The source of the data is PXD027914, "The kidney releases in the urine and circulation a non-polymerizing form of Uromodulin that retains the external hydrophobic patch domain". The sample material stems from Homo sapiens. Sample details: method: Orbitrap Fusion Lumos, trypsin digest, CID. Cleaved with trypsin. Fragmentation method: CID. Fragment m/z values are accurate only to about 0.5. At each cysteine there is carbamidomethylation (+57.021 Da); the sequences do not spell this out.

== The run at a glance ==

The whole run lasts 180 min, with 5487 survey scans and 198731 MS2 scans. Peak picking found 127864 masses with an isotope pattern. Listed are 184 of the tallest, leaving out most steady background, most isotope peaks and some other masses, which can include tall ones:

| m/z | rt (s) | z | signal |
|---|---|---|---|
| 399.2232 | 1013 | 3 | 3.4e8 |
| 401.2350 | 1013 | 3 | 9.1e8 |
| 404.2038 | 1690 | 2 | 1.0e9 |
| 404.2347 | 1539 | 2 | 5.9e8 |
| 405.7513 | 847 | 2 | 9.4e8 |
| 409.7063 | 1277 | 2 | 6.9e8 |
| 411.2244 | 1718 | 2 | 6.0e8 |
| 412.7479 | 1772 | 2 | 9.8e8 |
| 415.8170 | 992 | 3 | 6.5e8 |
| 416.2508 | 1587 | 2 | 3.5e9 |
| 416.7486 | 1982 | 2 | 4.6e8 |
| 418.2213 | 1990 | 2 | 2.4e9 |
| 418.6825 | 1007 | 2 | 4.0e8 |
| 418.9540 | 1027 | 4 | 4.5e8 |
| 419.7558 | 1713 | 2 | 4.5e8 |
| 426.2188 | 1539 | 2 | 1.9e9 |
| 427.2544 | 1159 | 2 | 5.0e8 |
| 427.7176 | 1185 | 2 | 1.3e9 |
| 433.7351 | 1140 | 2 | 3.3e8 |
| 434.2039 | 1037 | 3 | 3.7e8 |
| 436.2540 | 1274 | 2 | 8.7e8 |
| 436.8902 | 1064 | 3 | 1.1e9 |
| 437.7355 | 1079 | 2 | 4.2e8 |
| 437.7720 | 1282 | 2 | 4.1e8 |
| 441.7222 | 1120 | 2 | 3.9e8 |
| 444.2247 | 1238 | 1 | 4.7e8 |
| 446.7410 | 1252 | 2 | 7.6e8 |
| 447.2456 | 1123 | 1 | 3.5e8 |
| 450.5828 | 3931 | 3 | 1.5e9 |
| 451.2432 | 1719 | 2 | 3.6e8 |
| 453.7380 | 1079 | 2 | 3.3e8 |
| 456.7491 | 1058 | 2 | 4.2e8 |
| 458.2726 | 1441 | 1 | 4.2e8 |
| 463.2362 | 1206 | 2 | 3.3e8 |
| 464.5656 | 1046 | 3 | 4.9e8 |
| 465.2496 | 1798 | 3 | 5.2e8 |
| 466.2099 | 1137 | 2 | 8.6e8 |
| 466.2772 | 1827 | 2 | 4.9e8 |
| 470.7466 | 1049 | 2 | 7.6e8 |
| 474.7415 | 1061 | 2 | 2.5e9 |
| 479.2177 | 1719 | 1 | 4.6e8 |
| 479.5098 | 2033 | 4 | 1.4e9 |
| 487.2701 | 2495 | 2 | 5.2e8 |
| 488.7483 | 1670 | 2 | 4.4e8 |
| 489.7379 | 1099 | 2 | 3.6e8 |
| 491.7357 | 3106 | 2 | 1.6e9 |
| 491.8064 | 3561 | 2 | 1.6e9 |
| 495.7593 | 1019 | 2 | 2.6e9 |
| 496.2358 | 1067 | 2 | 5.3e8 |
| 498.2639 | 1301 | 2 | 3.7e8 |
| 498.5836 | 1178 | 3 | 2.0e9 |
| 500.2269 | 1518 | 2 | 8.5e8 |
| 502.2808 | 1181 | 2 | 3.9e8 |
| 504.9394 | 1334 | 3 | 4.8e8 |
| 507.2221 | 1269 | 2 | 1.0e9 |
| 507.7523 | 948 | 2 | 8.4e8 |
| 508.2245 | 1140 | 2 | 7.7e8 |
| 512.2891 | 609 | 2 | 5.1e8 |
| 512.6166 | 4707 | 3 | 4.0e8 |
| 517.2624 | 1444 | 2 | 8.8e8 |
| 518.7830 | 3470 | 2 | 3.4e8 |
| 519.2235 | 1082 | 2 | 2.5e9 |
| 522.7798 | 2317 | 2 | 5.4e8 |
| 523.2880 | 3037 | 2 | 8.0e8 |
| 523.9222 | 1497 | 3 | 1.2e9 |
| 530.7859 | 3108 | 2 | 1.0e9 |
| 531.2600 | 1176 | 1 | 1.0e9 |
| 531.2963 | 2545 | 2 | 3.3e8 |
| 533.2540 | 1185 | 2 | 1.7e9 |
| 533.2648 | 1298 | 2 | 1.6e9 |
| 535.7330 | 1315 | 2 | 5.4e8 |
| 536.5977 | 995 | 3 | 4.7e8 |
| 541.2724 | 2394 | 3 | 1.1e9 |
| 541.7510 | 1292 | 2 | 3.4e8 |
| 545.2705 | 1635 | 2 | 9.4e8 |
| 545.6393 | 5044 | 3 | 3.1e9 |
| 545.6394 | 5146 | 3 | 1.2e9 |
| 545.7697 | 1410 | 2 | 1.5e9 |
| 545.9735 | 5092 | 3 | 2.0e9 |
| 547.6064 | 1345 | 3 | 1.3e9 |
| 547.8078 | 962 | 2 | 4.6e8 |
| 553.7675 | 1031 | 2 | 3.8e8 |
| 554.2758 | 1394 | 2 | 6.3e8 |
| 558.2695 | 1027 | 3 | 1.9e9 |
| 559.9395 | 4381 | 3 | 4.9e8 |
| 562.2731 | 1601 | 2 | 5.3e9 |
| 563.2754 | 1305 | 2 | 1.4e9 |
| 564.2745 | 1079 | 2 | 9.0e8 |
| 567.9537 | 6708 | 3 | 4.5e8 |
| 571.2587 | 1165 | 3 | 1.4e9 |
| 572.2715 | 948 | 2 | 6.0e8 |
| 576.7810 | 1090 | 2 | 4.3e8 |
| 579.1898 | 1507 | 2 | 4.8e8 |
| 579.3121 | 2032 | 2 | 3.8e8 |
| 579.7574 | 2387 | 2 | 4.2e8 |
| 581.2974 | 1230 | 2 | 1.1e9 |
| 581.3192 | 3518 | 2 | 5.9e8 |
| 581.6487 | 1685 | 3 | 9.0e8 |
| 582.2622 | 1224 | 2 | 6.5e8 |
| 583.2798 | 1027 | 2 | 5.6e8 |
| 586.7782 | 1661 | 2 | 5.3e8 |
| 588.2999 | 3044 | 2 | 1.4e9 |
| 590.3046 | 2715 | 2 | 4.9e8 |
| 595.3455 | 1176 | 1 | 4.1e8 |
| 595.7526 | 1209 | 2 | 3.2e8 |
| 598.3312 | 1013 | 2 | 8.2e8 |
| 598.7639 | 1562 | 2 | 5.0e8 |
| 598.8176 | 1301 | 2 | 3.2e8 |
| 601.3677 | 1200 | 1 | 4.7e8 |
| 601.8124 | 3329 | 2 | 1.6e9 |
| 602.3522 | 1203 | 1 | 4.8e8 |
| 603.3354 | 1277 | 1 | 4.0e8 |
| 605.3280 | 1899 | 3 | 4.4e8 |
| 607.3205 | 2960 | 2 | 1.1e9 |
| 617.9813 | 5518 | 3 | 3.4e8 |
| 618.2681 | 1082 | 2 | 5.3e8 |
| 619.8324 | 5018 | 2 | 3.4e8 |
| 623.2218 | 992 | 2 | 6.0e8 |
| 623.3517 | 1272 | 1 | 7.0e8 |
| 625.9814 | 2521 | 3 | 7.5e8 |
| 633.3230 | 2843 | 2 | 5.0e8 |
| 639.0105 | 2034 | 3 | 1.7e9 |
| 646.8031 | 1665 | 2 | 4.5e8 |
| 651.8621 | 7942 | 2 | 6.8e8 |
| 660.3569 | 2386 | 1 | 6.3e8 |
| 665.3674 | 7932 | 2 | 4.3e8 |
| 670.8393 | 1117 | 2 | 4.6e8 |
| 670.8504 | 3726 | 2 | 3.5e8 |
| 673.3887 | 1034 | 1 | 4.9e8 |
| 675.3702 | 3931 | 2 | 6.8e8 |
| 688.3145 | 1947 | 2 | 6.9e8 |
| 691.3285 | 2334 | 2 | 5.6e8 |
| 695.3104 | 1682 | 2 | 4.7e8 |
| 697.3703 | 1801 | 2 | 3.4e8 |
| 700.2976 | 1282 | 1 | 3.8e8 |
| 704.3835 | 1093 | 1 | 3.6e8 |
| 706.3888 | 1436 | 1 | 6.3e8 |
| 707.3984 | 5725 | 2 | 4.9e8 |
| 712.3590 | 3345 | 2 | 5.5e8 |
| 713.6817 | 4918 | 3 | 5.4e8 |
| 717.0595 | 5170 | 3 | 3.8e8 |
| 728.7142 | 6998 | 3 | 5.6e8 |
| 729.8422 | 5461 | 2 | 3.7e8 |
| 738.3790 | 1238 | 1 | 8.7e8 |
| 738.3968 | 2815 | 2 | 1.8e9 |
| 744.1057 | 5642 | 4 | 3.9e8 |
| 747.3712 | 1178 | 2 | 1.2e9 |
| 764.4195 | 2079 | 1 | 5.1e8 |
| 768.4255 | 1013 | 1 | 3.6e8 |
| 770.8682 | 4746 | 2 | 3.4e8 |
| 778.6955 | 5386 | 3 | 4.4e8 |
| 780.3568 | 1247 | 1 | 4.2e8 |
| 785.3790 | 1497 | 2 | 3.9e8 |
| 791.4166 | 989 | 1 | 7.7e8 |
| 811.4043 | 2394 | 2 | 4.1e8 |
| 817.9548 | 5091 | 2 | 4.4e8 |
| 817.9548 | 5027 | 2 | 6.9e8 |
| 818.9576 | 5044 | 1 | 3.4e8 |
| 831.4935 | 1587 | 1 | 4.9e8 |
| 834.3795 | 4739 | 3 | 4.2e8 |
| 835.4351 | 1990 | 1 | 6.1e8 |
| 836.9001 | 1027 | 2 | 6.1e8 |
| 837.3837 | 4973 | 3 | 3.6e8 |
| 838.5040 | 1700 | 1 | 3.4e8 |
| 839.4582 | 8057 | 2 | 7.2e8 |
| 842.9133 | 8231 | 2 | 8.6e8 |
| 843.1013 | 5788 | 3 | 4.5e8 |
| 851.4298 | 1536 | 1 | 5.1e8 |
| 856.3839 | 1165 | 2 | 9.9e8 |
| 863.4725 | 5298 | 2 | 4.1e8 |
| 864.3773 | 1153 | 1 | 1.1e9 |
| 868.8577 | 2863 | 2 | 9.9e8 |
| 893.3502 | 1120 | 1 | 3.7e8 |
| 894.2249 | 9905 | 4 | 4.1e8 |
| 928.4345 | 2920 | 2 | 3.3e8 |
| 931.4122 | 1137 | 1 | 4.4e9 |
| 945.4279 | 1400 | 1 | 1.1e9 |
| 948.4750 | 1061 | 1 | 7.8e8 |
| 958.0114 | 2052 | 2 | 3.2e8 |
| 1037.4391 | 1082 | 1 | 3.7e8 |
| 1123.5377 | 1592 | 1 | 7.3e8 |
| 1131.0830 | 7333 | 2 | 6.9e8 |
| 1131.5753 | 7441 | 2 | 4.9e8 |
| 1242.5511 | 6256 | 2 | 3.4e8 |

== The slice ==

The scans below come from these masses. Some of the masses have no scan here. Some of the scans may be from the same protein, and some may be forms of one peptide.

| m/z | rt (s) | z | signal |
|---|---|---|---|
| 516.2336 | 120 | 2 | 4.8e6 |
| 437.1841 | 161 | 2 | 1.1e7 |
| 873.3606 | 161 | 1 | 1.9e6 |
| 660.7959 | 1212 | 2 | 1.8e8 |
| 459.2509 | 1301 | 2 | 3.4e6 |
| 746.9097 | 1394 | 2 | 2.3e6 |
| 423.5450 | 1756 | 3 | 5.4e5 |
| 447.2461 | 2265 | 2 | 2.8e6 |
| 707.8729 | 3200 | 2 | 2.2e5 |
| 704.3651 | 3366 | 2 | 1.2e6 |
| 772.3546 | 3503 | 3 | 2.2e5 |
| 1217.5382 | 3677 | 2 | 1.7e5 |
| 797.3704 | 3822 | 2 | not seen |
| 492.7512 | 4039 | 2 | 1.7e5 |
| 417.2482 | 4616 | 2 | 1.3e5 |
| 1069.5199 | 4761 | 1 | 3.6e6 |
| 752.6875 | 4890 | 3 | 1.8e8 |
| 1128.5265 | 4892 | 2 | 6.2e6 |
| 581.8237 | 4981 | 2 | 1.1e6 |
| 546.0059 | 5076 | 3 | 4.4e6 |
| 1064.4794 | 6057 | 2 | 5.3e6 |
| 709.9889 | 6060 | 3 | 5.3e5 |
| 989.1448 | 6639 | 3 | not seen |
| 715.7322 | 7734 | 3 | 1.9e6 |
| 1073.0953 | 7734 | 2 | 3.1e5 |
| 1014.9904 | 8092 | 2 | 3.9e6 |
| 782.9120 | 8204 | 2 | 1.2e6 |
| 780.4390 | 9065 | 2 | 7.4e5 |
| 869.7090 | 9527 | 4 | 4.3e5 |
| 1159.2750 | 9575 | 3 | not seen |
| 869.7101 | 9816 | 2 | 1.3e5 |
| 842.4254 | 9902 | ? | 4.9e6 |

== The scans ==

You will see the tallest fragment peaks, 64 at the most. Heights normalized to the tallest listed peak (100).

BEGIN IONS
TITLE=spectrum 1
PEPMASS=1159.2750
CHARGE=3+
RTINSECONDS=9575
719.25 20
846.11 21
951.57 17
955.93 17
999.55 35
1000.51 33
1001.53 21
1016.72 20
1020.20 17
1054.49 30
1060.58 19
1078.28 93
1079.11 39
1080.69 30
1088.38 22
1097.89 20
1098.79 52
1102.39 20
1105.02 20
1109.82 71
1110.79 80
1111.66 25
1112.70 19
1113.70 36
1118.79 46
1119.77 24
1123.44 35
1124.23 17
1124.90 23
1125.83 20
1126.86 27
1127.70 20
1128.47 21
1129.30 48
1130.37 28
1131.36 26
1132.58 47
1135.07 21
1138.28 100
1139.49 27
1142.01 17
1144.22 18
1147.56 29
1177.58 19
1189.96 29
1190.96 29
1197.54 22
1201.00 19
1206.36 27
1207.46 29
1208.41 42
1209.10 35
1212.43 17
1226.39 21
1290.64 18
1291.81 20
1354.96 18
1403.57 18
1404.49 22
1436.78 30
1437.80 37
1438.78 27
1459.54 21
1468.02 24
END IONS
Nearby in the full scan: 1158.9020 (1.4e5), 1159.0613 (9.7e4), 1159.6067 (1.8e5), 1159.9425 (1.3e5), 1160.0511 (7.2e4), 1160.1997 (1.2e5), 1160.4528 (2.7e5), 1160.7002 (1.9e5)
Peak assignments: y8 951.57, y12 1436.78, y18^2 1080.69, y21^2 +VGT 1209.10, y25^2 1468.02, y27^3 +LL 1054.49, b16^2 955.93, b22^2 1291.81, b10-H2O 1197.54
Peptide call: WELLQQM[+15.9949]NVGTRPIN[+0.9840]LEPIFQGYIDSLKR
Confidence in the match: 0.25
Also possible: WELLQQM[+15.9949]N[+0.9840]VGTRPINLEPIFQGYIDSLKR, 0.15; WELLQQM[+15.9949]NVGTRPINLEPIFQ[+0.9840]GYIDSLKR, 0.15
The peaks do not settle the modification site.
Protein: Keratin, type II cytoskeletal 2 epidermal (KRT2, P35908) (or a close relative), a common contaminant, if the peptide is right

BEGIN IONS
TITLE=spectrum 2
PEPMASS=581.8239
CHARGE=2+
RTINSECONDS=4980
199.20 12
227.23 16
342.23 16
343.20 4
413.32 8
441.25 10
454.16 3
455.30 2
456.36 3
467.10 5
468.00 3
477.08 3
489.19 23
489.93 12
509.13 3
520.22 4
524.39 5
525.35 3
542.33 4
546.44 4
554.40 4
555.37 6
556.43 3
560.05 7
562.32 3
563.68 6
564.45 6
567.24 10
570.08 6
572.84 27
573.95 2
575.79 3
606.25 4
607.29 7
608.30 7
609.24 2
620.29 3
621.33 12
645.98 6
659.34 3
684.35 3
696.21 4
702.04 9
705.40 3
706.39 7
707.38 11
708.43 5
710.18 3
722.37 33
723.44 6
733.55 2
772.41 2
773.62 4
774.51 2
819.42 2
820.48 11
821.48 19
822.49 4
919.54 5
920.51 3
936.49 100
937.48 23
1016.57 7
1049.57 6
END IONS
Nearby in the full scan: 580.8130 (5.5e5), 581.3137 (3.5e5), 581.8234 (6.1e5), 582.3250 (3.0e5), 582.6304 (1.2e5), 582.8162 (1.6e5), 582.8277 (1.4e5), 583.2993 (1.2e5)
Peak assignments: y4 520.22, y5 +T 621.33, y6 +T 722.37, y7 +V 821.48, y8 +N[+0.9840] 936.49, y9 +L 1049.57, b2 +IL 227.23, b3 +N[+0.9840] 342.23, b4 +V 441.25, b5 +T 542.33, b7 +TE 772.41, b9 +ML 1016.57, y6-NH3 705.40, y8-NH3 919.54, b5-H2O 524.39, a2 199.20, a4 413.32, prec-H2O^2 572.84, y6 13C 723.44, y7 13C 822.49, y8-NH3 13C 920.51, y8 13C 937.48
Peptide call: ILN[+0.9840]VTTEMLK
Confidence in the match: 0.99
Protein: Angiopoietin-related protein 1 (ANGPTL1, O95841)

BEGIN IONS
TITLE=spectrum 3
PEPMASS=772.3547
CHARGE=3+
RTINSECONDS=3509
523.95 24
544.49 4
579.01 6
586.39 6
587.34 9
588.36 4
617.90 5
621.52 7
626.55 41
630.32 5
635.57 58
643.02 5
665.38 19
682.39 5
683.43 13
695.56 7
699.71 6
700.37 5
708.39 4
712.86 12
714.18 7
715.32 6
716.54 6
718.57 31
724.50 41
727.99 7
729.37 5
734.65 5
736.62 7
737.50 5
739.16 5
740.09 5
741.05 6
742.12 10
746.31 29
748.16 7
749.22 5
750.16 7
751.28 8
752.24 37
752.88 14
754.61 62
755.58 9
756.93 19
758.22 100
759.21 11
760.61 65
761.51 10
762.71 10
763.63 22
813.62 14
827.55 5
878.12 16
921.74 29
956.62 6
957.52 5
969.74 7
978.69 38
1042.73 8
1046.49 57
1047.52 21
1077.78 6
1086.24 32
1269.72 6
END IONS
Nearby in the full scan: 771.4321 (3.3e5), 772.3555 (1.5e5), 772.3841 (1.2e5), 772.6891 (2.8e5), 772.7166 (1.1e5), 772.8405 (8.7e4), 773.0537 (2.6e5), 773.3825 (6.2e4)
Peak assignments: y5 682.39, y10^2 643.02, y12^2 +NN 756.93, y13^2 +L 813.62, y14^2 +E 878.12, y15^2 +S 921.74, y16^2 +N 978.69, y17^2 +Q 1042.73, y18^2 +S 1086.24, y18^3 724.50, y5-NH3 665.38
Peptide call: [+43.0058]-TSQNSELNNM[+15.9949]QDLVEDYKK
Confidence in the match: 0.70
Protein: Keratin, type II cytoskeletal 2 epidermal (KRT2, P35908) (or a close relative), a common contaminant, if the peptide is right

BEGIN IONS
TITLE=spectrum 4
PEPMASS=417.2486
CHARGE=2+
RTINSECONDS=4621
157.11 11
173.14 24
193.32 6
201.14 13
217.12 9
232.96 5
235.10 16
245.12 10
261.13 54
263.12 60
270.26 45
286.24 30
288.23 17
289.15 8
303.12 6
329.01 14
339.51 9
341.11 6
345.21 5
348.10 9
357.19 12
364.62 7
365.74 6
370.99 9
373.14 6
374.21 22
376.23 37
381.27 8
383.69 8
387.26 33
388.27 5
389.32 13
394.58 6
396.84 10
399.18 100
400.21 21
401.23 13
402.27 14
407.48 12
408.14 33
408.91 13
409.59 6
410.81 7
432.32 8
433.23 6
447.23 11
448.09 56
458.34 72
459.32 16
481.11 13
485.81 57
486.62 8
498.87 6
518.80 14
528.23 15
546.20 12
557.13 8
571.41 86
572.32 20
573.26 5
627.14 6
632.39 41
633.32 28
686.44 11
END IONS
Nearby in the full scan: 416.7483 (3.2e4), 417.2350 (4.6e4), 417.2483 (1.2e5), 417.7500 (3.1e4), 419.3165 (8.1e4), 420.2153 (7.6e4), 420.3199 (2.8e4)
Peak assignments: y2 +LR 288.23, y3 +V 387.26, y4 +A 458.34, y5 +I 571.41, y5^2 286.24, y6 +D 686.44, b2 +FD 263.12, b3 +I 376.23, b4 +A 447.23, y1-H2O 157.11, y2-H2O 270.26, b2-H2O 245.12, b5-H2O 528.23, a2 235.10, prec-H2O^2 408.14, y3 13C 388.27, y4 13C 459.32, y5 13C 572.32
Peptide call: FDIAVLR
Confidence in the match: 0.98
Protein: Coagulation factor X (F10, P00742)

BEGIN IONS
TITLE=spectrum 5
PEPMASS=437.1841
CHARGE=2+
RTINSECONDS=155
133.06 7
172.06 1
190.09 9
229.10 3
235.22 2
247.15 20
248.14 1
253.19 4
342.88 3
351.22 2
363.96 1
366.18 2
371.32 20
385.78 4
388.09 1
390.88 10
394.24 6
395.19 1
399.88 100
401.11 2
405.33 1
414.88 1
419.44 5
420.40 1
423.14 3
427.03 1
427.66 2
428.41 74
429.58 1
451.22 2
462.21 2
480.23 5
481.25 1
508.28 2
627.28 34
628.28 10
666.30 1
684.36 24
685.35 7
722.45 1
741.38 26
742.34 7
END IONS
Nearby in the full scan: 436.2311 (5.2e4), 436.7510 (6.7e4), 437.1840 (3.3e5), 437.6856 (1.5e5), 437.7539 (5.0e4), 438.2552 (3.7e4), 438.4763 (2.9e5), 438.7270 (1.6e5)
Peak assignments: y2 +GG 133.06, y3 +G 190.09, y4 +G 247.15, y5 +F 394.24, y6 +G 451.22, b6 423.14, b7 +G 480.23, b8 +F 627.28, b9 +G 684.36, b10 +G 741.38, b10^2 371.32, b11^2 +G 399.88, y4-H2O 229.10, b7-H2O 462.21, b11-H2O^2 390.88, prec-H2O^2 428.41, b7 13C 481.25, b8 13C 628.28, b9 13C 685.35, b10 13C 742.34
Peptide call: HGGGGGGFGGGG
Confidence in the match: 0.99
Protein: Keratin, type II cytoskeletal 2 epidermal (KRT2, P35908) (or a close relative), a common contaminant

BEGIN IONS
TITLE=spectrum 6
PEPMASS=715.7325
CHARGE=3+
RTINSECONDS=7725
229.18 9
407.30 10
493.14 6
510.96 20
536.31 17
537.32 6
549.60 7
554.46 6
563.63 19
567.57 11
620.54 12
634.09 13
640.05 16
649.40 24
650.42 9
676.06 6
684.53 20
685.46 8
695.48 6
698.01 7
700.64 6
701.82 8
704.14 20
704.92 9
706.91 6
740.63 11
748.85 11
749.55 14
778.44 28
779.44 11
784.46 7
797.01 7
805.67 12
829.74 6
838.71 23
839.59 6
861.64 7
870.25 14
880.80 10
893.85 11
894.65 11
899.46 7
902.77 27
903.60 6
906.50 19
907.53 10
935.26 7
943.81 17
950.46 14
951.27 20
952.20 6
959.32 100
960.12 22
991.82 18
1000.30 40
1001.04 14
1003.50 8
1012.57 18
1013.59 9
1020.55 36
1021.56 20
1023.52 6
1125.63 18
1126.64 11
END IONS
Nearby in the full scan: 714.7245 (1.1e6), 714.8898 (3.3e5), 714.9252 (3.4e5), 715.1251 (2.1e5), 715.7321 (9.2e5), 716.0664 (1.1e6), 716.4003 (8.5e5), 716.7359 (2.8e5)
Peak assignments: y3 +FLK 407.30, y4 +E 536.31, y5 +I 649.40, y6 +E 778.44, y7 +Q 906.50, y8 +N 1020.55, y8^2 510.96, y9^2 +L 567.57, y14^2 838.71, y15^2 +Q 902.77, y16^2 +L 959.32, y17^2 +E 1023.52, b2 +VE 229.18, b7 784.46, b8 +D 899.46, b9 +L 1012.57, b10 +L 1125.63, b10^2 563.63, b11^2 +N 620.54, b12^2 +Q 684.53, b13^2 +E 748.85, b14^2 +I 805.67, b15^2 +E 870.25, b16^2 +F 943.81, b17^2 +L 1000.30, y8-NH3 1003.50, b10-H2O^2 554.46, y4 13C 537.32, y5 13C 650.42, y6 13C 779.44, y7 13C 907.53, b9 13C 1013.59, y8 13C 1021.56, b10 13C 1126.64
Peptide call: VELQSKVDLLNQEIEFLK
Confidence in the match: 0.99
Protein: Keratin, type II cytoskeletal 2 epidermal (KRT2, P35908) (or a close relative), a common contaminant

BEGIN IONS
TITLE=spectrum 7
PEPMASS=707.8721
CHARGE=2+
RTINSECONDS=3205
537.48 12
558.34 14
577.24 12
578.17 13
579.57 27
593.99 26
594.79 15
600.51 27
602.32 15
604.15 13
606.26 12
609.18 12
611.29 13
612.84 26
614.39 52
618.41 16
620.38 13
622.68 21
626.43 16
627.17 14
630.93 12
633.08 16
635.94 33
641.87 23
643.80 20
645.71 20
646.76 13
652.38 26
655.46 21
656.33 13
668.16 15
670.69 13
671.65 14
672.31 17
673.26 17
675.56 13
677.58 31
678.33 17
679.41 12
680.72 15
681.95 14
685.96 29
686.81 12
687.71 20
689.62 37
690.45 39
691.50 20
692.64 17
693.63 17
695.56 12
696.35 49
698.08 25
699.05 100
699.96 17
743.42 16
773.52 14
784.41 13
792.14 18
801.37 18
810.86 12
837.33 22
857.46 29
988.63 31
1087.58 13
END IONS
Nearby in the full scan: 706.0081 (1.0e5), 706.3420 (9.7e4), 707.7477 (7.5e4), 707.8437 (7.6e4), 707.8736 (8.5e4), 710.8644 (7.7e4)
Peak assignments: y5 614.39, y6 +E 743.42, y7 +N 857.46, y8 +M 988.63, y9 +V 1087.58, b5 558.34, b6 +N 672.31, b7 +E 801.37, b7-NH3 784.41, prec-H2O^2 699.05
Peptide call: VEVVMNEPITQR
Confidence in the match: 0.99
Protein: FRAS1-related extracellular matrix protein 1 (FREM1, Q5H8C1)

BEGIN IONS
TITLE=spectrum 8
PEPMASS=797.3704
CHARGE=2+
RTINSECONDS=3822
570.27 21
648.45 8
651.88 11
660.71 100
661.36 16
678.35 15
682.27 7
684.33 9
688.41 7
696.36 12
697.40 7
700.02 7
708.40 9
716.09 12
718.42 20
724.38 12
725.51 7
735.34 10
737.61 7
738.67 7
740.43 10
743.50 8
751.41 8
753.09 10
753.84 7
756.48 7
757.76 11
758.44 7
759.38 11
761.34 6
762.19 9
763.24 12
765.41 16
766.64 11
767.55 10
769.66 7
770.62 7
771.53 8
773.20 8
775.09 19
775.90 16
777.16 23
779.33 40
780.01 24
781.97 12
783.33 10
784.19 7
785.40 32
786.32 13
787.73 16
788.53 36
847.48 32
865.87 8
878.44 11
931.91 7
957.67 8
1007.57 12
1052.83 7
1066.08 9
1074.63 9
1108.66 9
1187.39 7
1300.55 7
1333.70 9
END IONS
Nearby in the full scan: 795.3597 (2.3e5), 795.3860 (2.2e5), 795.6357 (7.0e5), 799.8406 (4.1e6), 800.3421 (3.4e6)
Peak assignments: y5 648.45, y6 +D 763.24, y7 +D 878.44, y8 +E 1007.57, y9 +T 1108.66, y11^2 +PD 660.71, y12^2 +D 718.42, b7 716.09, b11 1187.39, b12 +I 1300.55, prec-H2O^2 788.53
Peptide call: ASDPDTEDDQIIFK
Confidence in the match: 0.99
Protein: FRAS1-related extracellular matrix protein 1 (FREM1, Q5H8C1)

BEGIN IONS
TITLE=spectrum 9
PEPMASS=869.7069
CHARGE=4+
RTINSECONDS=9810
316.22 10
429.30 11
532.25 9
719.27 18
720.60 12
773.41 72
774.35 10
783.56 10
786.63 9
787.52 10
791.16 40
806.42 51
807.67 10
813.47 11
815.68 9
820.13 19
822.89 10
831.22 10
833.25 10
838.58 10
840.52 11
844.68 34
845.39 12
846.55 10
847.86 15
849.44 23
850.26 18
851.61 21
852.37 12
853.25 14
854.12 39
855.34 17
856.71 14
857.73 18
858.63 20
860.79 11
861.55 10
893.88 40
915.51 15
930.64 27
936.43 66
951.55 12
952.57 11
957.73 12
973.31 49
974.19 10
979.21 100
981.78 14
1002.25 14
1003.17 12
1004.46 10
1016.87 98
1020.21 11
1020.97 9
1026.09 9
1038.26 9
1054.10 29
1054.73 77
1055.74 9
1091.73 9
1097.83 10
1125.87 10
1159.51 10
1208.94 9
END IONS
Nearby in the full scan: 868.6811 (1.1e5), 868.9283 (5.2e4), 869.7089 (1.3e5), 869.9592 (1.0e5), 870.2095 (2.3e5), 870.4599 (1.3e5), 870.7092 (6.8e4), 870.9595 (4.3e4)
Peak assignments: y8 951.55, y14^2 840.52, y20^2 1159.51, y20^3 773.41, y21^3 +V 806.42, y22^3 +N 844.68, y23^3 +M[+15.9949] 893.88, y24^3 +Q 936.43, y25^3 +Q 979.21, y26^3 +L 1016.87, y27^3 +L 1054.73, b2 +WE 316.22, b3 +L 429.30, b17^2 1020.21
Peptide call: WELLQQM[+15.9949]NVGTRPINLEPIFQ[+0.9840]GYIDSLKR
Confidence in the match: 0.20
Also possible: WELLQQM[+15.9949]N[+0.9840]VGTRPINLEPIFQGYIDSLKR, 0.15; WELLQQM[+15.9949]NVGTRPIN[+0.9840]LEPIFQGYIDSLKR, 0.10; WELLQ[+0.9840]QM[+15.9949]NVGTRPINLEPIFQGYIDSLKR, 0.05
The peaks do not settle the modification site.
Protein: Keratin, type II cytoskeletal 2 epidermal (KRT2, P35908) (or a close relative), a common contaminant, if the peptide is right

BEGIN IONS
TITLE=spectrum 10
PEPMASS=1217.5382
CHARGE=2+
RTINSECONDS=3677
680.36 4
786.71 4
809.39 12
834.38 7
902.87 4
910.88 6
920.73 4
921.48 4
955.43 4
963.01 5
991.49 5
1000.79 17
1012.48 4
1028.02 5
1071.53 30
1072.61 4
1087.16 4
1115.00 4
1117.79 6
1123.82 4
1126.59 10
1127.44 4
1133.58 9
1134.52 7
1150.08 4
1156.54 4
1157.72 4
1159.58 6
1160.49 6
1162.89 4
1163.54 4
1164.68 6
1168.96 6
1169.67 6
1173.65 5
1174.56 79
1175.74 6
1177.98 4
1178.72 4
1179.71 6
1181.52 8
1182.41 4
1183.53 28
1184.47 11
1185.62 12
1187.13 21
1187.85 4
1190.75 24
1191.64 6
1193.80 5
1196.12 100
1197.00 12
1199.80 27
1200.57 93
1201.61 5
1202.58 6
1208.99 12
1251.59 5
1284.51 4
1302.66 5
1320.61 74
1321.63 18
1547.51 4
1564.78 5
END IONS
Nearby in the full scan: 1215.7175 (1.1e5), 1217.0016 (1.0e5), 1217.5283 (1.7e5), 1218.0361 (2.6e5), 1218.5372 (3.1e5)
Peak assignments: -
Peptide call: not identified

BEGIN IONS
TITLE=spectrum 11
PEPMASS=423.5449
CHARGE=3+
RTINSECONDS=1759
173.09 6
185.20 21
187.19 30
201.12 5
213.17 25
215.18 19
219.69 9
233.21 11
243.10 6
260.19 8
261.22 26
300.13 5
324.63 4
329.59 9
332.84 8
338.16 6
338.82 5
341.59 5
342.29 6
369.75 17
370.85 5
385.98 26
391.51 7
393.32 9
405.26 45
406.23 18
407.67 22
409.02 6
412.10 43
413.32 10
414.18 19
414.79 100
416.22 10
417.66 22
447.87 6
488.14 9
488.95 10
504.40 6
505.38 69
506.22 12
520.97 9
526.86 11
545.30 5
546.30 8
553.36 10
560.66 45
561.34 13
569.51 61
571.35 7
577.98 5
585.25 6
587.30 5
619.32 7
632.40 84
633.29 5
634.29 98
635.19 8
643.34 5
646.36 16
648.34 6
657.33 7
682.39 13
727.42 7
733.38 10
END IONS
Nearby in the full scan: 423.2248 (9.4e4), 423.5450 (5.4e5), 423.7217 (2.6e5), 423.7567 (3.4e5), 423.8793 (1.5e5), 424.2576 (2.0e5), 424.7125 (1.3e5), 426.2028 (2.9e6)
Peak assignments: y3^2 +YKK 219.69, y4 +D 553.36, y5 +E 682.39, y5^2 341.59, y7^2 +LV 447.87, y8^2 +D 505.38, y9^2 +Q 569.51, b2 +MQ 260.19, b4 +DL 488.14, b5 +V 587.30, b7^2 +ED 416.22, b2-NH3 243.10, b8-H2O^2 488.95, prec-H2O^3 417.66
Peptide call: MQDLVEDYKK
Confidence in the match: 0.99
Protein: Keratin, type II cytoskeletal 2 epidermal (KRT2, P35908) (or a close relative), a common contaminant

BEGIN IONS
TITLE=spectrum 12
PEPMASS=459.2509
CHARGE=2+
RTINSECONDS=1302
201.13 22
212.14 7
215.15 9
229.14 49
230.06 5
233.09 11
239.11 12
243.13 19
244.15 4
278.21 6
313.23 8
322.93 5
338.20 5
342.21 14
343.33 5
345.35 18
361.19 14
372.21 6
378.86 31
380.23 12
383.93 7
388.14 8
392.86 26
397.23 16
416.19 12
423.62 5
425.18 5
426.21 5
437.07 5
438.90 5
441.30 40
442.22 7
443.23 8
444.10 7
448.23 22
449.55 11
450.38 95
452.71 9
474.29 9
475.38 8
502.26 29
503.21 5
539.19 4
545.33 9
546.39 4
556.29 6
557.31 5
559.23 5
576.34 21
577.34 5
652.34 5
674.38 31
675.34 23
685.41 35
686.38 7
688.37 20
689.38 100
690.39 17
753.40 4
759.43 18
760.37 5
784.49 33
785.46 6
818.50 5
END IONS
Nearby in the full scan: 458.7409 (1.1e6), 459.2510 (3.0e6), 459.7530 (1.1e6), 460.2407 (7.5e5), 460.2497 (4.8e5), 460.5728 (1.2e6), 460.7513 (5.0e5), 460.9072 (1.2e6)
Relative to scan 6, the neutral mass is about 1227.69 Da lighter. Shared peaks include scan 6's b2 and b7. Shifted by that mass, divided by the ion's charge: scan 6's y16^2 to 345.35 (y6^2 here).
Peak assignments: y2 +VD 233.09, y3 +K 361.19, y4 +S 448.23, y5 +Q 576.34, y6 +L 689.38, y6^2 345.35, y7 +E 818.50, b2 +VE 229.14, b3 +L 342.21, b5 +QS 557.31, b6 +K 685.41, b7 +V 784.49, b7^2 392.86, y2-H2O 215.15, y5-NH3 559.23, a2 201.13, prec-H2O^2 450.38, y5 13C 577.34, b6 13C 686.38, y6 13C 690.39, b7 13C 785.46
Peptide call: VELQSKVD
Confidence in the match: 0.99
Protein: Keratin, type II cytoskeletal 2 epidermal (KRT2, P35908) (or a close relative), a common contaminant

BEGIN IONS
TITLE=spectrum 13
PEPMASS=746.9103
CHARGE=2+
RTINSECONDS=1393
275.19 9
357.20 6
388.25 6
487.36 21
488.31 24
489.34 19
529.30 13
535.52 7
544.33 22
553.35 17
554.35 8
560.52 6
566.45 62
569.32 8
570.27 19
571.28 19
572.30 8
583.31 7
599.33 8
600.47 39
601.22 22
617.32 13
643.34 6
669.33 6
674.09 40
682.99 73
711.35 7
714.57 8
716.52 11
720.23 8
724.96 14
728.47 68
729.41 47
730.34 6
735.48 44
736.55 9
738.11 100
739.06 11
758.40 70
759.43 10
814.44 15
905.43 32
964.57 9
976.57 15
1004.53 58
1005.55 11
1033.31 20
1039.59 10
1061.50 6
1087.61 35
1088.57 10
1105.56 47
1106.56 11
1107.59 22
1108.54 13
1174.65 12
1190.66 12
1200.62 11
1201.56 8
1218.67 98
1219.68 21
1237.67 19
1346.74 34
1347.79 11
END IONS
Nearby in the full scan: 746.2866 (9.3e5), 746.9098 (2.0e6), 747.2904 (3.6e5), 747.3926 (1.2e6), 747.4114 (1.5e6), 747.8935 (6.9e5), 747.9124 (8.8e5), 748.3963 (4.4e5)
Peak assignments: y2 +KK 275.19, y3 +L 388.25, y4 +T 489.34, y6 +FV 735.48, y8 +ND 964.57, y10^2 +AE 583.31, b5 529.30, b6 +N 643.34, b7 +D 758.40, b8 +F 905.43, b9 +V 1004.53, b10 +T 1105.56, b10^2 553.35, b11 +L 1218.67, b12 +K 1346.74, b12^2 674.09, b10-H2O 1087.61, b11-H2O 1200.62, a11 1190.66, prec-H2O^2 738.11, y6 13C 736.55, b7 13C 759.43, b9 13C 1005.55, b10 13C 1106.56, b11-H2O 13C 1201.56, b11 13C 1219.68, b12 13C 1347.79
Peptide call: RTAAENDFVTLKK
Confidence in the match: 0.99
Protein: Keratin, type II cytoskeletal 2 epidermal (KRT2, P35908) (or a close relative), a common contaminant

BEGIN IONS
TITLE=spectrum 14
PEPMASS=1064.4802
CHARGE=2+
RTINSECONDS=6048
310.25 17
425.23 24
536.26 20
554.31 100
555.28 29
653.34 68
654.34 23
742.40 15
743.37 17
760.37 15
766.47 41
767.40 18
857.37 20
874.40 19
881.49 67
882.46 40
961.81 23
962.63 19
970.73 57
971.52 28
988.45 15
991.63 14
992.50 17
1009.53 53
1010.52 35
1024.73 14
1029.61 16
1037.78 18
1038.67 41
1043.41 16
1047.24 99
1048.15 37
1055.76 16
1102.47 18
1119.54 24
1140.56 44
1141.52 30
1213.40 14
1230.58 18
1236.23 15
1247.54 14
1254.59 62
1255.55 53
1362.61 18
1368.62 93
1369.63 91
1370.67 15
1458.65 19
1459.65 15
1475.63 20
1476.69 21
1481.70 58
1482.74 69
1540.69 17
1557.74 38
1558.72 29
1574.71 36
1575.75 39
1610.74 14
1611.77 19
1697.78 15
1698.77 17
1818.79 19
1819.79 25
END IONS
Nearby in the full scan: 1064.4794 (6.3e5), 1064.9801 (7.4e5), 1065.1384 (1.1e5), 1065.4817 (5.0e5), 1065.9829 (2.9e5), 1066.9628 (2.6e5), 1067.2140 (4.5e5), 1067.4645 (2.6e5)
Peak assignments: y2 +YK 310.25, y3 +D 425.23, y4 +E 554.31, y5 +V 653.34, y6 +L 766.47, y7 +D 881.49, y8 +Q 1009.53, y9 +M 1140.56, y10 +N 1254.59, y11 +N 1368.62, y12 +L 1481.70, y13 +E 1610.74, y14 +S 1697.78, y16^2 +QN 970.73, b7 760.37, b8 +N 874.40, b9 +N 988.45, b10 +M 1119.54, b11 +Q 1247.54, b12 +D 1362.61, b13 +L 1475.63, b14 +V 1574.71, b16 +ED 1818.79, y4-H2O 536.26, y8-NH3 992.50, b7-H2O 742.40, b7-NH3 743.37, b8-NH3 857.37, b10-NH3 1102.47, b11-NH3 1230.58, b13-NH3 1458.65, b14-NH3 1557.74, prec-H2O^2 1055.76, y4 13C 555.28, y5 13C 654.34, y6 13C 767.40, y7 13C 882.46, y8 13C 1010.52, y9 13C 1141.52, y10 13C 1255.55, y11 13C 1369.63, b13-NH3 13C 1459.65, b13 13C 1476.69, b14-NH3 13C 1558.72, b14 13C 1575.75, y14 13C 1698.77, b16 13C 1819.79
Peptide call: TSQNSELNNMQDLVEDYK
Confidence in the match: 0.99
Protein: Keratin, type II cytoskeletal 2 epidermal (KRT2, P35908) (or a close relative), a common contaminant

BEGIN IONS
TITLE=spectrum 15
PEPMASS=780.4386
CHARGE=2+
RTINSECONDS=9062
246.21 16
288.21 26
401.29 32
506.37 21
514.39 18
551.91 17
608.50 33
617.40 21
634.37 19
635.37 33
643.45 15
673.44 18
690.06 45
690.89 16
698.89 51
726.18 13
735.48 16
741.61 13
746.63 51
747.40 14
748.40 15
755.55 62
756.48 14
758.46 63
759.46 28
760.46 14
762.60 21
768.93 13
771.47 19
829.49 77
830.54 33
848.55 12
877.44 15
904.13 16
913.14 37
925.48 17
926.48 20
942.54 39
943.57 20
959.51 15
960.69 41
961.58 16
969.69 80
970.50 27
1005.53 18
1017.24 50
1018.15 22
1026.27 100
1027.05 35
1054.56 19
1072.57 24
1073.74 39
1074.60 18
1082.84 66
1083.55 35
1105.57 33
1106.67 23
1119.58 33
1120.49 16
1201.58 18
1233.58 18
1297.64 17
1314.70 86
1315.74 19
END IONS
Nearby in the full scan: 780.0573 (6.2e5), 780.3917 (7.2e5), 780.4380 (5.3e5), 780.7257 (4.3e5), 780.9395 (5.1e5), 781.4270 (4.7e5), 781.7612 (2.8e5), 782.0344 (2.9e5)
Peak assignments: y2 +KV 246.21, y4 +FL 506.37, y5 +E 635.37, y6 +I 748.40, y7 +E 877.44, y8 +Q 1005.53, y9 +N 1119.58, y11^2 +LL 673.44, b8 925.48, b9 +E 1054.56, b10 +F 1201.58, b11 +L 1314.70, b11-NH3 1297.64, prec-H2O^2 771.47, y9 13C 1120.49, b11 13C 1315.74
Peptide call: VDLLNQEIEFLKV
Confidence in the match: 0.99
Protein: Keratin, type II cytoskeletal 2 epidermal (KRT2, P35908) (or a close relative), a common contaminant

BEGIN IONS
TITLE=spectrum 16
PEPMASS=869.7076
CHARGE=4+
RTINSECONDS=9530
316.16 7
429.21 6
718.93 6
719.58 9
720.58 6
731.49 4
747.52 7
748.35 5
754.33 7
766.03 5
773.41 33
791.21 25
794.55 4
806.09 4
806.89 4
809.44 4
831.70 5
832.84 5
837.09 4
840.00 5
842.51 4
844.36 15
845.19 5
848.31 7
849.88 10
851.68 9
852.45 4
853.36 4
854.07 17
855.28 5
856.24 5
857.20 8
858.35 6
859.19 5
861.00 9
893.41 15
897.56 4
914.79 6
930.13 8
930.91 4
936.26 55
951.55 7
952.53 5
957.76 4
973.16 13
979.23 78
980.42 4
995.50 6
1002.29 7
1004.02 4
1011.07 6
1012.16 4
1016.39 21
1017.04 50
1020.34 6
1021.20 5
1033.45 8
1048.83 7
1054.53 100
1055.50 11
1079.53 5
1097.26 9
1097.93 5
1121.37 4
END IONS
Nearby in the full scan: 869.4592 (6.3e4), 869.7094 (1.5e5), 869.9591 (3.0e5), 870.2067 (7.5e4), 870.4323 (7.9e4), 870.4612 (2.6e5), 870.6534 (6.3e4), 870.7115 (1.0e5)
Peak assignments: y6 731.49, y8 +GY 951.55, y9 +Q 1079.53, y14^2 840.00, y15^2 +N[+0.9840] 897.56, y20^3 773.41, y24^3 936.26, y25^3 +Q 979.23, y27^3 +LL 1054.53, y28^3 +E 1097.26, b2 +WE 316.16, b3 +L 429.21, y8 13C 952.53
Peptide call: WELLQQM[+15.9949]NVGTRPIN[+0.9840]LEPIFQGYIDSLKR
Confidence in the match: 0.35
Also possible: WELLQQM[+15.9949]N[+0.9840]VGTRPINLEPIFQGYIDSLKR, 0.30; WELLQ[+0.9840]QM[+15.9949]NVGTRPINLEPIFQGYIDSLKR, 0.15; WELLQQ[+0.9840]M[+15.9949]NVGTRPINLEPIFQGYIDSLKR, 0.15
The peaks do not settle the modification site.
Protein: Keratin, type II cytoskeletal 2 epidermal (KRT2, P35908) (or a close relative), a common contaminant

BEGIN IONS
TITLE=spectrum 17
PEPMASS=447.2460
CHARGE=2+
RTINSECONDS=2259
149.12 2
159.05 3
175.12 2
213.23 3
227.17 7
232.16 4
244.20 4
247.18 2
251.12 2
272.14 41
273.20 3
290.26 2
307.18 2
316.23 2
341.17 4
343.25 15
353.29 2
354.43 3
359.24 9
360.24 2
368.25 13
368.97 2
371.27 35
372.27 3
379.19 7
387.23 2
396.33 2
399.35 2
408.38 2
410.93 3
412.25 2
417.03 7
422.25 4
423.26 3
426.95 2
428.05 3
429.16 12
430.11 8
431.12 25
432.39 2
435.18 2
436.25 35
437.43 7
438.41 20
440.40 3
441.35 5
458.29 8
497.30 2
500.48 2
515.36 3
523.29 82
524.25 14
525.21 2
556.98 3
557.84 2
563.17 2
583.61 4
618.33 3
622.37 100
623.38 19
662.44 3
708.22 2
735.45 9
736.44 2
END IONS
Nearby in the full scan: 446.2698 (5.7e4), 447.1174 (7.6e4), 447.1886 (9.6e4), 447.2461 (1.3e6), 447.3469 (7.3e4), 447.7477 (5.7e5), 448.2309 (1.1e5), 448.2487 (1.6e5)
Peak assignments: y1 +R 175.12, y2 +G 232.16, y3 +F 379.19, y4 +G 436.25, y5 +S 523.29, y6 +V 622.37, y7 +I 735.45, y7^2 368.25, b2 +TG 159.05, b3 +I 272.14, b4 +V 371.27, b5 +S 458.29, b6 +G 515.36, b7 +F 662.44, y7-H2O^2 359.24, b4-H2O 353.29, b6-H2O 497.30, a3 244.20, a4 343.25, prec-H2O^2 438.41, b4 13C 372.27, y4 13C 437.43, y5 13C 524.25, y6 13C 623.38, y7 13C 736.44
Peptide call: TGIVSGFGR
Confidence in the match: 0.99
Protein: Coagulation factor X (F10, P00742)

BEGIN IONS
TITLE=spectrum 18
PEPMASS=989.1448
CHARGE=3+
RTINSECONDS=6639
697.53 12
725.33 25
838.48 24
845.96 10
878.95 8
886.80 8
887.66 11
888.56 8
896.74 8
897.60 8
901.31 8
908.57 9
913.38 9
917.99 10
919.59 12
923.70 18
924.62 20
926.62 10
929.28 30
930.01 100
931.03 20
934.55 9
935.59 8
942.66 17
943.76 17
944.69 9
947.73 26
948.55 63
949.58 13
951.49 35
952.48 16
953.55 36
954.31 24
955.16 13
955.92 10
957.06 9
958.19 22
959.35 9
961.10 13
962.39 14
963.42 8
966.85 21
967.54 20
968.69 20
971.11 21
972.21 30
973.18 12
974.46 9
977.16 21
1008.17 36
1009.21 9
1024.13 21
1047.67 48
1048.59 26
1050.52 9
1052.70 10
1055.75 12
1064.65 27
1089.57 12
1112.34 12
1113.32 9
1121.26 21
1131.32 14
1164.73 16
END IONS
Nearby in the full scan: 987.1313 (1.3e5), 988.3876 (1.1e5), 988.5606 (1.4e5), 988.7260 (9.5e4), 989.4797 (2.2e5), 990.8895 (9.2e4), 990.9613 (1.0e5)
Peak assignments: y6 725.33, y7 +L 838.48, y8 +I 951.49, y9 +V 1050.52, y20^2 1131.32, b18^2 1008.17, b19^2 +I 1064.65, b20^2 +L 1121.26, y10 or b21^2 1164.73, y8 13C 952.48
Peptide call: LYDAEISQIHQSVTDTNVILSM[+15.9949]DNSR
Confidence in the match: 0.85
Protein: Keratin, type II cytoskeletal 2 epidermal (KRT2, P35908) (or a close relative), a common contaminant

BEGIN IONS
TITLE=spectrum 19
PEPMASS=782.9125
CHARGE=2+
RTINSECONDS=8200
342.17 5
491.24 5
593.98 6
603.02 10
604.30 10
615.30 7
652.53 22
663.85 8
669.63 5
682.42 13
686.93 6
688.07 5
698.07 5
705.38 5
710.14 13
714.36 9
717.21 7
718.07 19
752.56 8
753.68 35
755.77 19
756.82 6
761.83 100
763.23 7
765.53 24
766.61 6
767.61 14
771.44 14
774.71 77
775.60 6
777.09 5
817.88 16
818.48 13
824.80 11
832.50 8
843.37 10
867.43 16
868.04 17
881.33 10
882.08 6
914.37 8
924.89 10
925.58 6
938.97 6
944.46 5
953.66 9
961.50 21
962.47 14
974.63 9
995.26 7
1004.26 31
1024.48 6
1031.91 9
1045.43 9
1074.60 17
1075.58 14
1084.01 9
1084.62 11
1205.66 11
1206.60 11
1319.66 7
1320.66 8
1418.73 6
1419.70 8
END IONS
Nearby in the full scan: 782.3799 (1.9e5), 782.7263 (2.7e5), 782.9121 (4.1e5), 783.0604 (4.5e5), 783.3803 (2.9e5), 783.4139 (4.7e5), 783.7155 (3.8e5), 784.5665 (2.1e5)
Peak assignments: y4 491.24, y5 +L 604.30, y8 +YQE 1024.48, b6 832.50, b7 +E 961.50, b8 +L 1074.60, b9 +M 1205.66, b10 +N 1319.66, b11 +V 1418.73, b11^2 710.14, y3-H2O 342.17, b7-NH3 944.46, b7 13C 962.47, b8 13C 1075.58
Peptide call: [+43.0058]-LLRDYQELMNVK
Confidence in the match: 0.40
Protein: Keratin, type II cytoskeletal 2 epidermal (KRT2, P35908) (or a close relative), a common contaminant, if the peptide is right

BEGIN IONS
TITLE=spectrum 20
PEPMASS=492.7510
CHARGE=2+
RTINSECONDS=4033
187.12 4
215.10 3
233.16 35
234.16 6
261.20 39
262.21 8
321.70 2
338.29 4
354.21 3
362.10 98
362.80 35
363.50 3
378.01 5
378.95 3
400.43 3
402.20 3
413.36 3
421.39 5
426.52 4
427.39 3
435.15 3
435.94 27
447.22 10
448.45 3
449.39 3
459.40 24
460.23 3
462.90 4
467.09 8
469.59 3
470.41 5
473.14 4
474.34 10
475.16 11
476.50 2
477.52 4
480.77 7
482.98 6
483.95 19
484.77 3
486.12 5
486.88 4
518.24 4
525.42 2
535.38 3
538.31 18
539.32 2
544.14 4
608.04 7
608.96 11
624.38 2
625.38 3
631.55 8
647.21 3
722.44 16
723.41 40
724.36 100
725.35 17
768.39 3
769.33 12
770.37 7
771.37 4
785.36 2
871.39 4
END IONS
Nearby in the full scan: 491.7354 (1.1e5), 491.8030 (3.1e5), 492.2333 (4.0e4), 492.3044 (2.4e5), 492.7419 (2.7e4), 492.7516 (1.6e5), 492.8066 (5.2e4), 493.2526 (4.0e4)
Peak assignments: y2 +YR 338.29, y4 +AE 538.31, y5 +W 724.36, y5^2 362.80, y6 +F 871.39, b2 +IF 261.20, b3 +W 447.22, b4 +A 518.24, a2 233.16, prec-H2O^2 483.95, y4 13C 539.32, y5 13C 725.35
Peptide call: IFWAEYR
Confidence in the match: 0.95
Protein: Angiopoietin-related protein 1 (ANGPTL1, O95841)

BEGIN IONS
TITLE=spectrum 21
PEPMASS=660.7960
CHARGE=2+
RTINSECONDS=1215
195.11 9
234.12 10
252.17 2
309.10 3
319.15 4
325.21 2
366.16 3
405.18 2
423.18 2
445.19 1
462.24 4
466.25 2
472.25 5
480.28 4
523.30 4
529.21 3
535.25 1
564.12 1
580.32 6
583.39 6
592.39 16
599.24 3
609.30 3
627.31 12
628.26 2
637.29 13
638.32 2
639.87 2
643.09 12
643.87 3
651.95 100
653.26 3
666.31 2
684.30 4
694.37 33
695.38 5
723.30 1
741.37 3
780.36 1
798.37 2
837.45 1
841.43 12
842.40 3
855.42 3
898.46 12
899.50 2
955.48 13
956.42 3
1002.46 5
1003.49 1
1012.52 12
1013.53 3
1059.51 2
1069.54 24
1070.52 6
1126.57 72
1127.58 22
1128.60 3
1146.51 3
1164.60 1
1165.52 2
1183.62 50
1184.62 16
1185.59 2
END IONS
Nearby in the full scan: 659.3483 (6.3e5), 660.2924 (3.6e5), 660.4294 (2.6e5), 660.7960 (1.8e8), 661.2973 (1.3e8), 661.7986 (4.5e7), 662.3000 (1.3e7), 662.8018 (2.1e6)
Against scan 5, the neutral mass is about 447.22 Da heavier. Recurring here: scan 5's b6, b7, b8, b9 and b10. Moved by the same mass: that scan's y2 to 580.32 (y6 here), y3 to 637.29 (y7 here), y4 to 694.37 (y8 here), y5 to 841.43 (y9 here), y6 to 898.46 (y10 here).
Peak assignments: y3 +GSR 319.15, y4 +F 466.25, y5 +G 523.30, y6 +G 580.32, y7 +G 637.29, y8 +G 694.37, y9 +F 841.43, y10 +G 898.46, y11 +G 955.48, y12 +G 1012.52, y13 +G 1069.54, y14 +G 1126.57, y15 +G 1183.62, y15^2 592.39, b2 +HG 195.11, b3 +G 252.17, b4 +G 309.10, b5 +G 366.16, b6 +G 423.18, b7 +G 480.28, b8 +F 627.31, b9 +G 684.30, b10 +G 741.37, b11 +G 798.37, b12 +G 855.42, b13 +F 1002.46, b14 +G 1059.51, b15 +S 1146.51, y15-H2O 1165.52, b3-H2O 234.12, b6-H2O 405.18, b7-H2O 462.24, b8-H2O 609.30, b9-H2O 666.31, b10-H2O 723.30, b11-H2O 780.36, prec-H2O^2 651.95, b8 13C 628.26, y7 13C 638.32, y8 13C 695.38, y9 13C 842.40, y10 13C 899.50, y11 13C 956.42, b13 13C 1003.49, y12 13C 1013.53, y13 13C 1070.52, y14 13C 1127.58, y15 13C 1184.62
Peptide call: HGGGGGGFGGGGFGSR
Confidence in the match: 0.99
Protein: Keratin, type II cytoskeletal 2 epidermal (KRT2, P35908) (or a close relative), a common contaminant

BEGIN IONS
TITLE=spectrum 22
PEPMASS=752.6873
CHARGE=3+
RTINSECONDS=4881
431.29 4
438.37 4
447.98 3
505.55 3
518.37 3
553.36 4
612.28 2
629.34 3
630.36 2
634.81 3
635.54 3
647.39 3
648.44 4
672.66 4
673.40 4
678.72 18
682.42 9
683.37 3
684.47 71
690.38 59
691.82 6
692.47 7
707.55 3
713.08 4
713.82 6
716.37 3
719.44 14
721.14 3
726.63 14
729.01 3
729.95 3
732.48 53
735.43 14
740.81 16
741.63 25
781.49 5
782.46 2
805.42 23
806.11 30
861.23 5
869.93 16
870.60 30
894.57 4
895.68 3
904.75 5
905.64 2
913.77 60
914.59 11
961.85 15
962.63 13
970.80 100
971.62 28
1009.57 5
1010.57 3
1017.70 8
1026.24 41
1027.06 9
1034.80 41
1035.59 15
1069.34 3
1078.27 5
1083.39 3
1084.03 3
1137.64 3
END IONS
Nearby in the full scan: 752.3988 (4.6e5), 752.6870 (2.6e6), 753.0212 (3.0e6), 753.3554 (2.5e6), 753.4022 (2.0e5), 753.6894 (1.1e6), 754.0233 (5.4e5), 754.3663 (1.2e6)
Relative to scan 14, the neutral mass is about 128.09 Da heavier. Shifted by that mass: that scan's y2 to 438.37 (y3 here), y3 to 553.36 (y4 here), y4 to 682.42 (y5 here), y5 to 781.49 (y6 here), y6 to 894.57 (y7 here).
Peak assignments: y3 +YKK 438.37, y4 +D 553.36, y5 +E 682.42, y6 +V 781.49, y7 +L 894.57, y8 +D 1009.57, y9 +Q 1137.64, y10^2 +M 634.81, y11^2 +N 691.82, y13^2 +LN 805.42, y14^2 +E 869.93, y15^2 +S 913.77, y16^2 +N 970.80, y17^2 +Q 1034.80, y17^3 690.38, y18^3 +S 719.44, b4 431.29, b5 +S 518.37, b6-H2O 629.34, y5 13C 683.37, y6 13C 782.46, y7 13C 895.68, y8 13C 1010.57
Peptide call: TSQNSELNNMQDLVEDYKK
Confidence in the match: 0.99
Protein: Keratin, type II cytoskeletal 2 epidermal (KRT2, P35908) (or a close relative), a common contaminant

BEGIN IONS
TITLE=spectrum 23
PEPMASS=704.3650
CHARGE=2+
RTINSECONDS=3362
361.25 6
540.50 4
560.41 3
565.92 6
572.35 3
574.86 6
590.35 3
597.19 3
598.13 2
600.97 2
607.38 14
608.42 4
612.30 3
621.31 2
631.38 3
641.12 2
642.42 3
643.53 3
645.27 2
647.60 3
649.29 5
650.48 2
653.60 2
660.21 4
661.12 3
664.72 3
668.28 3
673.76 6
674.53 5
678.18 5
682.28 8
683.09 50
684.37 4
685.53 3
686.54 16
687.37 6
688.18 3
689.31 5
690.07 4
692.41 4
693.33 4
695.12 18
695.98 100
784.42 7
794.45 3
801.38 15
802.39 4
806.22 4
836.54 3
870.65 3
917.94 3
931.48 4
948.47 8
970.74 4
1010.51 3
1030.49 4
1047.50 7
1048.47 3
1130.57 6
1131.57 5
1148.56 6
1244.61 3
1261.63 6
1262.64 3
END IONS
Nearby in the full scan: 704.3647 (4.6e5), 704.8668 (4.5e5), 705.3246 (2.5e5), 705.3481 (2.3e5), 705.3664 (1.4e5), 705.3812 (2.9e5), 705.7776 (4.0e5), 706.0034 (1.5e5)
Peak assignments: y3 +TLK 361.25, y5 +FV 607.38, y7 +ND 836.54, b5 572.35, b6 +N 686.54, b7 +D 801.38, b9 +FV 1047.50, b10 +T 1148.56, b11 +L 1261.63, y5-NH3 590.35, b6-H2O 668.28, b7-NH3 784.42, b8-NH3 931.48, b9-NH3 1030.49, b10-H2O 1130.57, b11-NH3 1244.61, prec-H2O^2 695.12, y5 13C 608.42, b6 13C 687.37, b7 13C 802.39, b9 13C 1048.47, b11 13C 1262.64
Peptide call: [+43.0058]-RTAAENDFVTLK
Confidence in the match: 0.60
Protein: Keratin, type II cytoskeletal 2 epidermal (KRT2, P35908) (or a close relative), a common contaminant, if the peptide is right

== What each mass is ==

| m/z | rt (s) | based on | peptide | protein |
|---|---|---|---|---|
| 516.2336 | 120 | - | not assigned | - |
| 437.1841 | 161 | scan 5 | HGGGGGGFGGGG | KRT2 (or a close relative), a contaminant |
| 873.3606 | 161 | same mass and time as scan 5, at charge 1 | HGGGGGGFGGGG | KRT2 (or a close relative), a contaminant |
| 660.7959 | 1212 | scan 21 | HGGGGGGFGGGGFGSR | KRT2 (or a close relative), a contaminant |
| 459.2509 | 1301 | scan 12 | VELQSKVD | KRT2 (or a close relative), a contaminant |
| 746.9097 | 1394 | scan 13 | RTAAENDFVTLKK | KRT2 (or a close relative), a contaminant |
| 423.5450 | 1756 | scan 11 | MQDLVEDYKK | KRT2 (or a close relative), a contaminant |
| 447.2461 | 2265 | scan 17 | TGIVSGFGR | F10 |
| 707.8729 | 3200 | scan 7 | VEVVMNEPITQR | FREM1 |
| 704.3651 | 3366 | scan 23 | [+43.0058]-RTAAENDFVTLK (uncertain) | KRT2 (or a close relative), a contaminant, if the peptide is right |
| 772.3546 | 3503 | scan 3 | [+43.0058]-TSQNSELNNM[+15.9949]QDLVEDYKK (uncertain) | KRT2 (or a close relative), a contaminant, if the peptide is right |
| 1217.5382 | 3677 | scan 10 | not assigned | - |
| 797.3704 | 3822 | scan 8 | ASDPDTEDDQIIFK | FREM1 |
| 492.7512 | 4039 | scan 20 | IFWAEYR | ANGPTL1 |
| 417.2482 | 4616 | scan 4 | FDIAVLR | F10 |
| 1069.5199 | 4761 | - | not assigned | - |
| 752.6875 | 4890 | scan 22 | TSQNSELNNMQDLVEDYKK | KRT2 (or a close relative), a contaminant |
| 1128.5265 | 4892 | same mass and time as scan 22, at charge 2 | TSQNSELNNMQDLVEDYKK | KRT2 (or a close relative), a contaminant |
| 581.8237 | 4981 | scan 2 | ILN[+0.9840]VTTEMLK | ANGPTL1 |
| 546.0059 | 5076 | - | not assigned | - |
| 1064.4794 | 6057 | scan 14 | TSQNSELNNMQDLVEDYK | KRT2 (or a close relative), a contaminant |
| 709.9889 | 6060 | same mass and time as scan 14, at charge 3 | TSQNSELNNMQDLVEDYK | KRT2 (or a close relative), a contaminant |
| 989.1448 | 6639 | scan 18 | LYDAEISQIHQSVTDTNVILSM[+15.9949]DNSR | KRT2 (or a close relative), a contaminant |
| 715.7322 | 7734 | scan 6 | VELQSKVDLLNQEIEFLK | KRT2 (or a close relative), a contaminant |
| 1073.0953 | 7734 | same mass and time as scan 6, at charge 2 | VELQSKVDLLNQEIEFLK | KRT2 (or a close relative), a contaminant |
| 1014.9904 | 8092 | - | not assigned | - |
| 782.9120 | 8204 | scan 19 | [+43.0058]-LLRDYQELMNVK (only a guess) | KRT2 (or a close relative), a contaminant, if the peptide is right |
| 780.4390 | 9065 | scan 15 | VDLLNQEIEFLKV | KRT2 (or a close relative), a contaminant |
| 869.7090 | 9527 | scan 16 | WELLQQM[+15.9949]NVGTRPIN[+0.9840]LEPIFQGYIDSLKR (site uncertain) | KRT2 (or a close relative), a contaminant |
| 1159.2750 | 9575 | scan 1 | WELLQQM[+15.9949]NVGTRPIN[+0.9840]LEPIFQGYIDSLKR (only a guess) | KRT2 (or a close relative), a contaminant, if the peptide is right |
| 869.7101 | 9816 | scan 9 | WELLQQM[+15.9949]NVGTRPINLEPIFQ[+0.9840]GYIDSLKR (only a guess) | KRT2 (or a close relative), a contaminant, if the peptide is right |
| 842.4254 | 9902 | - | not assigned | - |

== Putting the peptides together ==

- Scans 2 and 20: 2 peptides of Angiopoietin-related protein 1 (ANGPTL1, O95841). These scans cover residues 158-167 and 468-474 of its 491 residues.
- Scans 4 and 17: 2 peptides of Coagulation factor X (F10, P00742). These scans cover residues 321-327 and 358-366 of its 488 residues.
- Scans 5, 6, 11, 12, 13, 14, 15, 16, 18, 21 and 22: 11 peptides of Keratin, type II cytoskeletal 2 epidermal (KRT2, P35908), a common contaminant. These scans cover residues 46-61, 210-238, 248-266, 275-287 and 297-341 of its 639 residues. 1 of the peptides could also come from a close relative. Scans 1, 3, 9, 19 and 23 may belong here too.
- Scans 7 and 8: 2 peptides of FRAS1-related extracellular matrix protein 1 (FREM1, Q5H8C1). These scans cover residues 60-71 and 1658-1671 of its 2179 residues.